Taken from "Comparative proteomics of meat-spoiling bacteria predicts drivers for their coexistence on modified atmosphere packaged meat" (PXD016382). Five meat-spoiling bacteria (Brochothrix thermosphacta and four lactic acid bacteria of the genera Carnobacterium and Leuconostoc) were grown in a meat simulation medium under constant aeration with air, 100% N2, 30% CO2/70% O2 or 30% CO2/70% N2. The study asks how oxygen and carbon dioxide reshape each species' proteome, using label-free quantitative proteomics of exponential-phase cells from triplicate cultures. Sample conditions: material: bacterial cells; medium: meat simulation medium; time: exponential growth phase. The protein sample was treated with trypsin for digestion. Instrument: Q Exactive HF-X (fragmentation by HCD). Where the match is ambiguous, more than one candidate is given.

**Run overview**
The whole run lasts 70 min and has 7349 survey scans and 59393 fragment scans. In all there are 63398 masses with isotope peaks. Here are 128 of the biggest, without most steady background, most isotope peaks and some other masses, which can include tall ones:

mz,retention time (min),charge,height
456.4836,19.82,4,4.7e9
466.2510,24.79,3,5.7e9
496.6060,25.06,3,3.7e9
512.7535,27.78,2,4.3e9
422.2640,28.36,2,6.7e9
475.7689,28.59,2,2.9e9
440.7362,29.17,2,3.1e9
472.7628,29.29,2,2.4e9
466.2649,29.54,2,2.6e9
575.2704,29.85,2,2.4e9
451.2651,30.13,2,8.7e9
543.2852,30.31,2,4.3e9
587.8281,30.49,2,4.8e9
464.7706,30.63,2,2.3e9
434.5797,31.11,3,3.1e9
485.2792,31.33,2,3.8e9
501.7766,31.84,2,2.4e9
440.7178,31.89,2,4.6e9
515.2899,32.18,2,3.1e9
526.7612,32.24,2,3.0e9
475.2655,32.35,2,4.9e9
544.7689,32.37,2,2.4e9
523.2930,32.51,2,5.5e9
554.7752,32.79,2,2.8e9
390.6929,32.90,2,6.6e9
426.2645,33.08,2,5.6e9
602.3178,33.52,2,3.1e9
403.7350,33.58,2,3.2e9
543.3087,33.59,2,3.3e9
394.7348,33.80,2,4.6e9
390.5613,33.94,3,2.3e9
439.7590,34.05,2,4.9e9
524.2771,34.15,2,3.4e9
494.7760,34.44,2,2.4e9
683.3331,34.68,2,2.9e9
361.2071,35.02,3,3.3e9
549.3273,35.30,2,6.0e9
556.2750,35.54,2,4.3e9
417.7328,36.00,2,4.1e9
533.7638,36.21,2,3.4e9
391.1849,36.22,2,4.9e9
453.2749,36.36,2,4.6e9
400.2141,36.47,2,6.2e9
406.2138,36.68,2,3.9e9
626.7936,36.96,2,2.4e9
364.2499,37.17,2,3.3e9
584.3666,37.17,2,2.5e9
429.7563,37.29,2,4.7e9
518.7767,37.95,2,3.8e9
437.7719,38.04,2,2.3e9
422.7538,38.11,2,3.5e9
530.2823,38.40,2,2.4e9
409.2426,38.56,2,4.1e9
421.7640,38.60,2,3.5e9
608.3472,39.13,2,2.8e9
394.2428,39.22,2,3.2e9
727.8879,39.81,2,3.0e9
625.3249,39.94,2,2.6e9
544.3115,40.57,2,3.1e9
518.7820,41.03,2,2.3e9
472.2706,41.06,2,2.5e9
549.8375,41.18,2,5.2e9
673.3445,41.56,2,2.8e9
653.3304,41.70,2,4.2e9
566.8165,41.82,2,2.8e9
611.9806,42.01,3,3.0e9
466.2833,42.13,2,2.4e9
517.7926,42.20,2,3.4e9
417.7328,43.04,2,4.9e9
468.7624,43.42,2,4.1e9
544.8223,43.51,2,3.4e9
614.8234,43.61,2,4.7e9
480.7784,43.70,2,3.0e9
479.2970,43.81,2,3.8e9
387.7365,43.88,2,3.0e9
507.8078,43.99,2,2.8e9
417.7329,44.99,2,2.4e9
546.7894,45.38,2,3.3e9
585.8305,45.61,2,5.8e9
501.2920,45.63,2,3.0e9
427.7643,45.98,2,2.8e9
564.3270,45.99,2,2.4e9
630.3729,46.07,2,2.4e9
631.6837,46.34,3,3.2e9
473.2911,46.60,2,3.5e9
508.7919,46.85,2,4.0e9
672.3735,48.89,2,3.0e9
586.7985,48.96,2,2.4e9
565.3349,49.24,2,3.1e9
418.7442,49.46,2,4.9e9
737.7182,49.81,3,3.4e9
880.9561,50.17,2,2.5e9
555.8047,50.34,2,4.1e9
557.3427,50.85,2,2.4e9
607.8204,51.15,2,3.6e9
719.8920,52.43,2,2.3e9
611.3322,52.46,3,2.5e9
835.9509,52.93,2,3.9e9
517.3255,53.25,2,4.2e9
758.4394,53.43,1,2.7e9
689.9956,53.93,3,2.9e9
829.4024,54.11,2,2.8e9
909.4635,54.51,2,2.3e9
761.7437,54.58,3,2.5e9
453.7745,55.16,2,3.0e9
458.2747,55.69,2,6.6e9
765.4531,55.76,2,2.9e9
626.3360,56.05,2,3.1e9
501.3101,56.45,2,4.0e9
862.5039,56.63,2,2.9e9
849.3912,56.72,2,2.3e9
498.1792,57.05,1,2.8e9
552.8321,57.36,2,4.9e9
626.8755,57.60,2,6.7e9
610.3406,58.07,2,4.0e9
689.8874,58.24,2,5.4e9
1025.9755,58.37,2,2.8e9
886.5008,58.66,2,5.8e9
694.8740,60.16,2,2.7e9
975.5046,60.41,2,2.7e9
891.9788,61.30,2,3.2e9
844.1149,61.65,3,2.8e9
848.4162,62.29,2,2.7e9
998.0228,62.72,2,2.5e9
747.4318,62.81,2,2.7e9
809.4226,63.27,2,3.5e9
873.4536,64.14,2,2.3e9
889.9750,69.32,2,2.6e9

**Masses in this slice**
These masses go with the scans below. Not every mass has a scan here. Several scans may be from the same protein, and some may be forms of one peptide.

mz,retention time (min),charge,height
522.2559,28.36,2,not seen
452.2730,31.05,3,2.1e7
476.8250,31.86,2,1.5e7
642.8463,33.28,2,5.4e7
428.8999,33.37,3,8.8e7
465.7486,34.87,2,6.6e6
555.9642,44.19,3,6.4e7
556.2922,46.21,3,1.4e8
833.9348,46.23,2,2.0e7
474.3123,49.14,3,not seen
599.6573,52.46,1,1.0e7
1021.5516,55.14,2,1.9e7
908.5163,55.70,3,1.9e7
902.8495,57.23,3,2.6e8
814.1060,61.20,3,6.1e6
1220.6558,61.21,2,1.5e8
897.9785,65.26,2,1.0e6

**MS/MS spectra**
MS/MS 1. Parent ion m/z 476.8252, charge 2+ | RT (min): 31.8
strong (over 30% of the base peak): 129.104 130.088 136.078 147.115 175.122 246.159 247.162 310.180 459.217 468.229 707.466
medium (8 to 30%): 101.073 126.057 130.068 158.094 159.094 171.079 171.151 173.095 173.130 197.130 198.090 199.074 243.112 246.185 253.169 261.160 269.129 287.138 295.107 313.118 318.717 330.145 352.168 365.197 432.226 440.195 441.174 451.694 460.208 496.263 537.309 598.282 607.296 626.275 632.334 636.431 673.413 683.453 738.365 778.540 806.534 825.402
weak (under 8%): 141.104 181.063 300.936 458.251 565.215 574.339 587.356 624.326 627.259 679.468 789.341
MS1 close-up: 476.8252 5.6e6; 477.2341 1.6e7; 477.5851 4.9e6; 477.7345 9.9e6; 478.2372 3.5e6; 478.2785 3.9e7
Ions assigned:
147.115  y1 +K
246.185  y2 +V
683.453  y7
636.431  b6
318.717  b6(2+)
707.466  b7 +A
806.534  b8 +V
129.104  y1-H2O
130.088  y1-NH3
253.169  b2-NH3
679.468  a7
778.540  a8
Possible peptides:
1) IRPVVAAVK	95%

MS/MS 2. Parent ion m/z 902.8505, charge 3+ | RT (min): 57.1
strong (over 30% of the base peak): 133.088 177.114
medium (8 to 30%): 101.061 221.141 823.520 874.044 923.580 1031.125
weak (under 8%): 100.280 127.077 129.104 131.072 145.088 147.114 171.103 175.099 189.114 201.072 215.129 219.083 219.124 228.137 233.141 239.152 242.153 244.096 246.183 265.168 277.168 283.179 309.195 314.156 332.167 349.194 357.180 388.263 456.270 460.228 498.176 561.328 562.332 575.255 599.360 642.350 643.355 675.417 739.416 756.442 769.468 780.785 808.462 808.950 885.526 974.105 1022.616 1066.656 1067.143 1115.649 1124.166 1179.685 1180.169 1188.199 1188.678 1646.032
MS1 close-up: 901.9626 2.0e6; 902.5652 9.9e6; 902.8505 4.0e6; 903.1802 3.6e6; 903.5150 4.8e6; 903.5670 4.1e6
Ions assigned:
147.114  y1 +K
246.183  y2 +V
388.263  y4 +AA
1646.032  y15
823.520  y15(2+)
874.044  y16(2+) +T
923.580  y17(2+) +V
974.105  y18(2+) +T
1031.125  y19(2+) +N
1124.166  y21(2+) +DA
1188.199  y22(2+) +Q
219.083  b2 +MS
332.167  b3 +I
460.228  b4 +Q
575.255  b5 +D
129.104  y1-H2O
1022.616  y19-NH3(2+)
1115.649  y21-NH3(2+)
1179.685  y22-NH3(2+)
201.072  b2-H2O
314.156  b3-H2O
242.153  int VAA
357.180  int IQD
Possible peptides:
1) MSIQDANTVTPQQLINIRPVVAAVK	99%

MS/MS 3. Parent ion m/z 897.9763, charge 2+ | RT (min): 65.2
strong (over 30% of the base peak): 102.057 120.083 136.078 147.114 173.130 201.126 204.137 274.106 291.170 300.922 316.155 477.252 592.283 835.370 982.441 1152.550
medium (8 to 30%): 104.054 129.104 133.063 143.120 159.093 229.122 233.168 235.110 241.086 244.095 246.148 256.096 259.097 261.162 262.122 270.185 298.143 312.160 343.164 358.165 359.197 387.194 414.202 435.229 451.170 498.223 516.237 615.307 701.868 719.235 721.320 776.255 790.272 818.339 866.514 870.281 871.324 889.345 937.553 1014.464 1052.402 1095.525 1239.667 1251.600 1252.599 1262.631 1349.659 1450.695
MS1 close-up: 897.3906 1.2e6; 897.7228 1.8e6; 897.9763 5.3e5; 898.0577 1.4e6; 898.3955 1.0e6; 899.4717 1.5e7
Ions assigned:
133.063  y1 +N
246.148  y2 +L
201.126  b2 +TV
866.514  b8
937.553  b9 +A
1239.667  b12 +GMN
701.868  b13(2+) +Y
229.122  y2-NH3
173.130  a2
104.054  Imm-M
120.083  Imm-F
136.078  Imm-Y
Possible peptides:
1) TVRPADILAGMNYFLN	80%

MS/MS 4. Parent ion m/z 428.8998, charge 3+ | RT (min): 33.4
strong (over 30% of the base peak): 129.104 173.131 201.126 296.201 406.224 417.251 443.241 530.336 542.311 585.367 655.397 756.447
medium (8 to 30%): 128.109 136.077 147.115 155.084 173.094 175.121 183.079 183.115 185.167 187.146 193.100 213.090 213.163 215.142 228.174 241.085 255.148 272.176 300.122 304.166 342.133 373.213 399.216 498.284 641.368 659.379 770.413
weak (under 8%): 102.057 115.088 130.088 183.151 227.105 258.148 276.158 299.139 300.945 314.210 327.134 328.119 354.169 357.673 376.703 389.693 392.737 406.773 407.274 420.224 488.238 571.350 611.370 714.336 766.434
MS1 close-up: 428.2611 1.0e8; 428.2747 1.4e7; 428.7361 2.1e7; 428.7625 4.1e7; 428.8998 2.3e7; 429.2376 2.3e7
Ions assigned:
147.115  y1 +K
276.158  y2 +E
373.213  y3 +P
488.238  y4 +D
714.336  y6 +PE
357.673  y6(2+)
571.350  b5
129.104  y1-H2O
130.088  y1-NH3
258.148  y2-H2O
102.057  Imm-E
Possible peptides:
1) IKIESPEDPEK	90%
Likely also present: VTLVGNPR [z=2] - y1 175.121, b2 201.126, y2 272.176, b3 314.210, y4 443.241, y5 542.311, y6 655.397, y7 756.447

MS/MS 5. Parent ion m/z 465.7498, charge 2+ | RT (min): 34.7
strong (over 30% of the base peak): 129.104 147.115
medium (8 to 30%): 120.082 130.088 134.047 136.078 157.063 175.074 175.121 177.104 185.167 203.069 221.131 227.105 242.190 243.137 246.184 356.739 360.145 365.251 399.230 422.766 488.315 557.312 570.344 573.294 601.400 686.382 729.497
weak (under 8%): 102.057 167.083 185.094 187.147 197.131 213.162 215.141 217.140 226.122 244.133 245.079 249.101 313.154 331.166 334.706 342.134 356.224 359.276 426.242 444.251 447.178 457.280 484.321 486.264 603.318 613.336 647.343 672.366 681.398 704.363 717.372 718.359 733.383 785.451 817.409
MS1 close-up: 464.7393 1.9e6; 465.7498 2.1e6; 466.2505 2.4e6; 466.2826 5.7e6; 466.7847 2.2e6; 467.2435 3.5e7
Ions assigned:
134.047  y1 +D
360.145  y3 +PE
447.178  y4 +S
817.409  y7 +KIE
242.190  b2 +IK
484.321  b4 +IE
334.706  b6(2+) +SP
399.230  b7(2+) +E
245.079  y2-H2O
342.134  y3-H2O
102.057  Imm-E
Possible peptides:
1) IKIESPED	85%

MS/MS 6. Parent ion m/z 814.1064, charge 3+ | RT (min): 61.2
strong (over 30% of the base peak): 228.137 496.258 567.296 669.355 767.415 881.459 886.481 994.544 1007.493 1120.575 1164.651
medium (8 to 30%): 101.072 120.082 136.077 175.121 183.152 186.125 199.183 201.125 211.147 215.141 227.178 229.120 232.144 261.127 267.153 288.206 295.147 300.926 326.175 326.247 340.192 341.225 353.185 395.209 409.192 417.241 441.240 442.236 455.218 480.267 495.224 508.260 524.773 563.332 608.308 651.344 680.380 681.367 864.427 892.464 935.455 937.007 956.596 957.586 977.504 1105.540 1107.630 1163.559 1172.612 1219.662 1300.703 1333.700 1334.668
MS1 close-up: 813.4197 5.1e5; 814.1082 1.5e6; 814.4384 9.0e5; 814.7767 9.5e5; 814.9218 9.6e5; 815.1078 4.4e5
Ions assigned:
175.121  y1 +R
232.144  y2 +G
395.209  y3 +Y
496.258  y4 +T
567.296  y5 +A
680.380  y6 +L
767.415  y7 +S
881.459  y8 +N
994.544  y9 +I
1107.630  y10 +L
1164.651  y11 +G
886.481  y17(2+)
937.007  y18(2+) +T
229.120  b2 +ID
326.175  b3 +P
669.355  b6 +IET
864.427  y8-NH3
651.344  b6-H2O
201.125  a2
183.152  int PI-CO
199.183  int LI-CO
211.147  int PI
227.178  int LI
228.137  int NI
340.192  int PIE
341.225  int LIN
441.240  int PIET
455.218  int DPIE
495.224  int PEGPN
608.308  int PEGPNI
136.077  Imm-Y
Possible peptides:
1) IDPIETPEGPNIGLINSLATYGR	99%
Likely also present: FFNVLDEEAGLAFR [z=2] - b2 295.147, b3 409.192, b4 508.260, y8 892.464, y9 1007.493, y10 1120.575, y12 1333.700

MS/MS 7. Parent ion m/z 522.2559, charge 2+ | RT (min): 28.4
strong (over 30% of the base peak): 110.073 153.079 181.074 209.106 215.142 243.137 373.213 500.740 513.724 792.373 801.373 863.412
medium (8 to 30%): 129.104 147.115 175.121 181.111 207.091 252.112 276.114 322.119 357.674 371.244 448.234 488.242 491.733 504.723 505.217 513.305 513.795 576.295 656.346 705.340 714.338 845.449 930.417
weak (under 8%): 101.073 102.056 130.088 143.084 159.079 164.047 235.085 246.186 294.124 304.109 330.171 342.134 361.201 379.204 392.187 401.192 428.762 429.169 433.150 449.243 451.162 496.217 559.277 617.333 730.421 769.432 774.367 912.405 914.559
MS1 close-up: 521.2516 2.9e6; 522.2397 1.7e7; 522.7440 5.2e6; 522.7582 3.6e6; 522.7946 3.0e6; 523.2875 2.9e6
Against scan 4, the neutral mass is about 241.18 Da lighter. Recurring here: that scan's y1, y3, y4, y6 and y6(2+). Moved by the same mass: that scan's b5 to 330.171 (b3 here).
Ions assigned:
147.115  y1 +K
373.213  y3 +PE
488.242  y4 +D
714.338  y6 +PE
357.674  y6(2+)
801.373  y7 +S
401.192  y7(2+)
930.417  y8 +E
243.137  b2 +IE
330.171  b3 +S
129.104  y1-H2O
130.088  y1-NH3
392.187  y7-H2O(2+)
912.405  y8-H2O
215.142  a2
342.134  int PED
429.169  int SPED
102.056  Imm-E
Possible peptides:
1) IESPEDPEK	99%

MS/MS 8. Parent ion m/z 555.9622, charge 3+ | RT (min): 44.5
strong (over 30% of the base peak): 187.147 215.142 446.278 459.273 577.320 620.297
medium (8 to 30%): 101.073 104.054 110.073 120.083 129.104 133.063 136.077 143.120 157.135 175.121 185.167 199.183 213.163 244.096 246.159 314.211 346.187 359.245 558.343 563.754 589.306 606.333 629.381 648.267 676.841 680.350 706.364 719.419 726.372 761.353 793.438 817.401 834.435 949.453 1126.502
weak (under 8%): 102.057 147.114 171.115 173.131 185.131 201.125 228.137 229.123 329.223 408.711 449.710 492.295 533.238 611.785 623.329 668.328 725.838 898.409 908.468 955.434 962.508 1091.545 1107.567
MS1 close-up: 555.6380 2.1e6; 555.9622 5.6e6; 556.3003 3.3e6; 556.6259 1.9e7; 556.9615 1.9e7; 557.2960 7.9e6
Ions assigned:
175.121  y1 +R
533.238  y4 +END
648.267  y5 +D
761.353  y6 +I
898.409  y7 +H
449.710  y7(2+)
955.434  y8 +G
1126.502  y10 +GN
563.754  y10(2+)
620.297  y11(2+) +I
676.841  y12(2+) +L
726.372  y13(2+) +V
215.142  b2 +TL
314.211  b3 +V
611.785  y11-NH3(2+)
668.328  y12-NH3(2+)
623.329  b12-NH3(2+)
187.147  a2
102.057  Imm-E
110.073  Imm-H
Possible peptides:
1) TLVLIGNGHIDENDR	99%

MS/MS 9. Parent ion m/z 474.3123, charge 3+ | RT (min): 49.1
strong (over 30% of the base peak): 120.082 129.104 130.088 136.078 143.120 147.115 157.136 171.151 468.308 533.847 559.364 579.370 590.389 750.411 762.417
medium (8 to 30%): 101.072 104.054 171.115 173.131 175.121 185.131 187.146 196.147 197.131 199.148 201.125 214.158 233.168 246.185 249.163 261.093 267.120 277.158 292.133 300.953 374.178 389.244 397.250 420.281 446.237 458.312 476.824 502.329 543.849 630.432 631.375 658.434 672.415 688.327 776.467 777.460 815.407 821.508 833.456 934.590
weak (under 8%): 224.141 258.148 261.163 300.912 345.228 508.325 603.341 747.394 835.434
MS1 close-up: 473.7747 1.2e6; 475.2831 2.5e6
Ions assigned:
147.115  y1 +K
246.185  y2 +V
420.281  y8(2+)
476.824  y9(2+) +I
533.847  y10(2+) +N
590.389  y11(2+) +I
934.590  b8
129.104  y1-H2O
130.088  y1-NH3
224.141  b2-H2O
508.325  b9-H2O(2+)
543.849  b10-H2O(2+)
579.370  b11-H2O(2+)
101.072  a1
214.158  a2
468.308  precursor-H2O(3+)
Possible peptides:
1) QLINIRPVVAAVK	99%

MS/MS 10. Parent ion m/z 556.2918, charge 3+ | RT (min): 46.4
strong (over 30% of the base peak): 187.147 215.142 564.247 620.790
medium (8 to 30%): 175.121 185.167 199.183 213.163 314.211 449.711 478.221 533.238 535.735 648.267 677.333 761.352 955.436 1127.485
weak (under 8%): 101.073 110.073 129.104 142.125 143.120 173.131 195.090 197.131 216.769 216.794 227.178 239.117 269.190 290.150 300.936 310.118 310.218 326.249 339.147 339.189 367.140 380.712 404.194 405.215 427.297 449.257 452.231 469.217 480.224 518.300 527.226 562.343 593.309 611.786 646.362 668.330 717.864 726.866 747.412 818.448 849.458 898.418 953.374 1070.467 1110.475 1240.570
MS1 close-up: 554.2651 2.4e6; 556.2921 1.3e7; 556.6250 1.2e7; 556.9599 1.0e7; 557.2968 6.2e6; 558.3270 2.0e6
Relative to scan 8, this peptide measures about 0.99 Da heavier. The peaks in common include scan 8's b3, y1, y4, y5, y6, y7, y7(2+) and y8. Moved by the same mass, divided by the ion's charge: scan 8's y10 to 1127.485, y10(2+) to 564.247, y11(2+) to 620.790, y12(2+) to 677.333, y13(2+) to 726.866.
Ions assigned:
175.121  y1 +R
290.150  y2 +D
404.194  y3 +N
533.238  y4 +E
648.267  y5 +D
761.352  y6 +I
898.418  y7 +H
449.711  y7(2+)
955.436  y8 +G
478.221  y8(2+)
1070.467  y9 +N[Deamidated]
535.735  y9(2+)
1127.485  y10 +G
564.247  y10(2+)
1240.570  y11 +I
620.790  y11(2+)
677.333  y12(2+) +L
726.866  y13(2+) +V
215.142  b2 +TL
314.211  b3 +V
427.297  b4 +L
469.217  y8-H2O(2+)
527.226  y9-NH3(2+)
611.786  y11-H2O(2+)
668.330  y12-H2O(2+)
717.864  y13-H2O(2+)
197.131  b2-H2O
187.147  a2
185.167  int LV-CO
195.090  int GH
199.183  int LI-CO
213.163  int LV
227.178  int LI
310.118  int N[Deamidated]GH
326.249  int LVL
367.140  int GN[Deamidated]GH
110.073  Imm-H
Possible peptides:
1) TLVLIGN[Deamidated]GHIDENDR	99%

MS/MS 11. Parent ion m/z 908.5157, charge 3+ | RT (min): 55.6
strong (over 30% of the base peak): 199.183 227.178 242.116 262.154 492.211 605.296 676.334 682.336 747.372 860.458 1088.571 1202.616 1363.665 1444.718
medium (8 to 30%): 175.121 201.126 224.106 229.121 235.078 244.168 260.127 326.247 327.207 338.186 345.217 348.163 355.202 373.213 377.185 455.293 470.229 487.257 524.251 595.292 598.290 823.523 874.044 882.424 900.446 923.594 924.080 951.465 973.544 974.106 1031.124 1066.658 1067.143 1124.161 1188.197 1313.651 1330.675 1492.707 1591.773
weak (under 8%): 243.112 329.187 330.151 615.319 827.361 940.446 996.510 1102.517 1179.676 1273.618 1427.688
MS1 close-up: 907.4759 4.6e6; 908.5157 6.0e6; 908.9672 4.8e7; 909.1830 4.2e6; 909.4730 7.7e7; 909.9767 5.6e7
Ions assigned:
244.168  y5(2+)
823.523  y15(2+)
874.044  y16(2+) +T
974.106  y18(2+) +TV
1031.124  y19(2+) +N
1124.161  y21(2+) +DA
1188.197  y22(2+) +Q
235.078  b2 +M[Oxidation]S
348.163  b3 +I
1179.676  y22-NH3(2+)
330.151  b3-H2O
598.290  b6-CH4SO
Possible peptides:
1) M[Oxidation]SIQDANTVTPQQLINIRPVVAAVK at M+1	90%

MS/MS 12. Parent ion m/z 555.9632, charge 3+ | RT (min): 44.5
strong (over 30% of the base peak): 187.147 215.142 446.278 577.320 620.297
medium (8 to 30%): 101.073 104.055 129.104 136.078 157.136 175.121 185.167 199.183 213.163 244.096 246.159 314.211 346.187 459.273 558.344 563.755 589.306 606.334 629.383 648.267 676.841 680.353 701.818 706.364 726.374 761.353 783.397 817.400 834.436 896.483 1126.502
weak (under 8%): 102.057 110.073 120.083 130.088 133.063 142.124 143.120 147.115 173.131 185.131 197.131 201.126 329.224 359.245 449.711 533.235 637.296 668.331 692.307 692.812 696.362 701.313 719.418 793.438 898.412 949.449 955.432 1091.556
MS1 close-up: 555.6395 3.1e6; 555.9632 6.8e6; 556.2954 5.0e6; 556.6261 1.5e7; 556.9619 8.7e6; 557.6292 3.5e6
The same precursor as scan 8 and at about the same time. Shared peaks include scan 8's y7, y7(2+), y8, y10, y10(2+), y11(2+), y12(2+) and y13(2+).
Ions assigned:
175.121  y1 +R
533.235  y4 +END
648.267  y5 +D
761.353  y6 +I
898.412  y7 +H
449.711  y7(2+)
955.432  y8 +G
1126.502  y10 +GN
563.755  y10(2+)
620.297  y11(2+) +I
676.841  y12(2+) +L
726.374  y13(2+) +V
215.142  b2 +TL
314.211  b3 +V
668.331  y12-NH3(2+)
197.131  b2-H2O
680.353  b13-NH3(2+)
187.147  a2
185.167  int LV-CO
213.163  int LV
244.096  int EN
102.057  Imm-E
110.073  Imm-H
Possible peptides:
1) TLVLIGNGHIDENDR	99%

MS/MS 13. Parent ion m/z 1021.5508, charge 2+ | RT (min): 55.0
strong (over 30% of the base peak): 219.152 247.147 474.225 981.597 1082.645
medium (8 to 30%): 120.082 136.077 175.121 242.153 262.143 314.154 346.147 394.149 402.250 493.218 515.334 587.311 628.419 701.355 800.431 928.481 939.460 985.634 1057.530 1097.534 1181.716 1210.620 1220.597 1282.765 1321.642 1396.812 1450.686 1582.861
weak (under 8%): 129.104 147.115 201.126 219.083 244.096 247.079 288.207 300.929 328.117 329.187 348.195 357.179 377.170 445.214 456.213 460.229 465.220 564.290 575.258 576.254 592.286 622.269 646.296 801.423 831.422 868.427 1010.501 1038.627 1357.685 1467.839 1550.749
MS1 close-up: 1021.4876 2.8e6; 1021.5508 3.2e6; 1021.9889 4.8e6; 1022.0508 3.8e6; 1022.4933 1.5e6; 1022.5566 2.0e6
Relative to scan 2, this peptide measures about 664.44 Da lighter. The peaks in common include that scan's b2, b4 and b5. Shifted by that mass: that scan's y15 to 981.597 (y8 here).
Ions assigned:
175.121  y1 +R
288.207  y2 +I
402.250  y3 +N
515.334  y4 +I
628.419  y5 +L
981.597  y8 +PQQ
1082.645  y9 +T
1181.716  y10 +V
1282.765  y11 +T
1396.812  y12 +N
1467.839  y13 +A
1582.861  y14 +D
219.083  b2 +MS
460.229  b4 +IQ
575.258  b5 +D
646.296  b6 +A
314.154  b3-H2O
329.187  int SIQ
357.179  int IQD
Possible peptides:
1) MSIQDANTVTPQQLINIR	99%

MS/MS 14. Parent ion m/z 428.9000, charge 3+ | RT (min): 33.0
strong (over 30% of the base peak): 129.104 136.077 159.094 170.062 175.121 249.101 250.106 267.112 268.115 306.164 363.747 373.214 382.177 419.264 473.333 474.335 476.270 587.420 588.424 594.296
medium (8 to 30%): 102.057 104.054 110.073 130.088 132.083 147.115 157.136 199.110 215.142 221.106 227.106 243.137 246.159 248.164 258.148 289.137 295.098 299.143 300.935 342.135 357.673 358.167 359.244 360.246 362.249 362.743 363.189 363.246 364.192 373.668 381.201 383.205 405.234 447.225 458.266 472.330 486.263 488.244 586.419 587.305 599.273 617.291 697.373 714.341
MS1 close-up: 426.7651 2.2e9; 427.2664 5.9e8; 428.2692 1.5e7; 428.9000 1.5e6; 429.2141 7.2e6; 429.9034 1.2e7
Same precursor as scan 4 and at about the same time. Recurring here: scan 4's y1, y3, y4, y6 and y6(2+).
Ions assigned:
147.115  y1 +K
373.214  y3 +PE
488.244  y4 +D
617.291  y5 +E
714.341  y6 +P
357.673  y6(2+)
129.104  y1-H2O
130.088  y1-NH3
258.148  y2-H2O
599.273  y5-H2O
102.057  Imm-E
Possible peptides:
1) IKIESPEDPEK	90%

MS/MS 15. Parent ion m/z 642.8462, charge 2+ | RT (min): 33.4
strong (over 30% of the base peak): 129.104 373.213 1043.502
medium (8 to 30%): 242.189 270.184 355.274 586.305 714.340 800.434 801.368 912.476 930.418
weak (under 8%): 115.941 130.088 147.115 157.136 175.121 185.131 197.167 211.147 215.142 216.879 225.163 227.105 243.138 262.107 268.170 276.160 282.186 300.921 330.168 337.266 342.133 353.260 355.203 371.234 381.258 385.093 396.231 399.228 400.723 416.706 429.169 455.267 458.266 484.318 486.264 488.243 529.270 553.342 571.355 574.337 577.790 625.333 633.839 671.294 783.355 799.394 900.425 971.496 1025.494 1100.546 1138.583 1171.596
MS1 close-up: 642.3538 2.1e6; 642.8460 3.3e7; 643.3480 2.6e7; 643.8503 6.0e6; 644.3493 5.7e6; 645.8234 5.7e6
Same neutral mass as scan 4, in a different charge state and at about the same time. The peaks in common include that scan's b5, y1, y2, y3, y4 and y6.
Ions assigned:
147.115  y1 +K
276.160  y2 +E
373.213  y3 +P
488.243  y4 +D
714.340  y6 +PE
801.368  y7 +S
930.418  y8 +E
1043.502  y9 +I
1171.596  y10 +K
586.305  y10(2+)
242.189  b2 +IK
355.274  b3 +I
484.318  b4 +E
571.355  b5 +S
399.228  b7(2+) +PE
912.476  b8 +D
1138.583  b10 +PE
129.104  y1-H2O
130.088  y1-NH3
355.203  y3-H2O
783.355  y7-H2O
1025.494  y9-H2O
577.790  y10-NH3(2+)
225.163  b2-NH3
337.266  b3-H2O
553.342  b5-H2O
633.839  precursor-H2O(2+)
215.142  int IE-CO
227.105  int PE
243.138  int IE
330.168  int IES
342.133  int PED
371.234  int KIE
429.169  int SPED
458.266  int KIES
Possible peptides:
1) IKIESPEDPEK	99%

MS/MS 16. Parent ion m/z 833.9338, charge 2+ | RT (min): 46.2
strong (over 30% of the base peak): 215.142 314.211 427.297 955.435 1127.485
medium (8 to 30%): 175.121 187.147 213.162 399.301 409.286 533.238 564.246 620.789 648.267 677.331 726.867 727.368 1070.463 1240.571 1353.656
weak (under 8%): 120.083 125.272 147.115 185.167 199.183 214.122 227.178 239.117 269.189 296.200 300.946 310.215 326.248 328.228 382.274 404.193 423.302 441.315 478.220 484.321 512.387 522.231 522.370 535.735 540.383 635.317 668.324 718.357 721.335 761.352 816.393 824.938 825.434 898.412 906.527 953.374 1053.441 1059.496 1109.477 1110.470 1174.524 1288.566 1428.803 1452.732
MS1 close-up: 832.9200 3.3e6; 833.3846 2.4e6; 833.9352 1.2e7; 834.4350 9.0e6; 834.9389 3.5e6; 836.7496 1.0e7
The same neutral mass as scan 10, at another charge and at about the same time. Recurring here: that scan's y9, y9(2+), y10, y10(2+), y11, y11(2+), y12(2+) and y13(2+).
Ions assigned:
175.121  y1 +R
404.193  y3 +ND
533.238  y4 +E
648.267  y5 +D
761.352  y6 +I
898.412  y7 +H
955.435  y8 +G
478.220  y8(2+)
1070.463  y9 +N[Deamidated]
535.735  y9(2+)
1127.485  y10 +G
564.246  y10(2+)
1240.571  y11 +I
620.789  y11(2+)
1353.656  y12 +L
677.331  y12(2+)
1452.732  y13 +V
726.867  y13(2+)
215.142  b2 +TL
314.211  b3 +V
427.297  b4 +L
540.383  b5 +I
1053.441  y9-NH3
1109.477  y10-H2O
668.324  y12-H2O(2+)
718.357  y13-NH3(2+)
296.200  b3-H2O
409.286  b4-H2O
522.370  b5-H2O
187.147  a2
399.301  a4
512.387  a5
185.167  int LV-CO
199.183  int LI-CO
213.162  int LV
227.178  int LI
326.248  int LVL
727.368  y13(2+) 13C
1110.470  y10-H2O 13C
Possible peptides:
1) TLVLIGN[Deamidated]GHIDENDR	99%

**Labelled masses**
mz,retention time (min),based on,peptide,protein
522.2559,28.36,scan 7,IESPEDPEK,rpoB
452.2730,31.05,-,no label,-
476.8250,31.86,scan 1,IRPVVAAVK,rpoB
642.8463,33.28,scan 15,IKIESPEDPEK,rpoB
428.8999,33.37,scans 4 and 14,IKIESPEDPEK,rpoB
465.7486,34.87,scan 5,IKIESPED,rpoB
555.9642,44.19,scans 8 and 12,TLVLIGNGHIDENDR,rpoB
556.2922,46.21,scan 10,TLVLIGN[Deamidated]GHIDENDR,rpoB
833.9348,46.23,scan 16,TLVLIGN[Deamidated]GHIDENDR,rpoB
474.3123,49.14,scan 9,QLINIRPVVAAVK,rpoB
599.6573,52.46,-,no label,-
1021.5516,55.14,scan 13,MSIQDANTVTPQQLINIR,rpoB
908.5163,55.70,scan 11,M[Oxidation]SIQDANTVTPQQLINIRPVVAAVK at M+1,rpoB
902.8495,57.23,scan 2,MSIQDANTVTPQQLINIRPVVAAVK,rpoB
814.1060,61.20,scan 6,IDPIETPEGPNIGLINSLATYGR,rpoB
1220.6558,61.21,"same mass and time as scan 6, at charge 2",IDPIETPEGPNIGLINSLATYGR,rpoB
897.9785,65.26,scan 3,TVRPADILAGMNYFLN (uncertain),"rpoB, if the peptide is right"

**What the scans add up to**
- Scans 1, 2, 4, 5, 6, 7, 8, 9, 10, 11, 12, 13, 14, 15 and 16: 9 peptides of DNA-directed RNA polymerase subunit beta (rpoB, A0A9Q3SW08). These scans cover residues 355-380, 441-465 and 520-542 of its 1204 residues. Scan 3 may belong here too.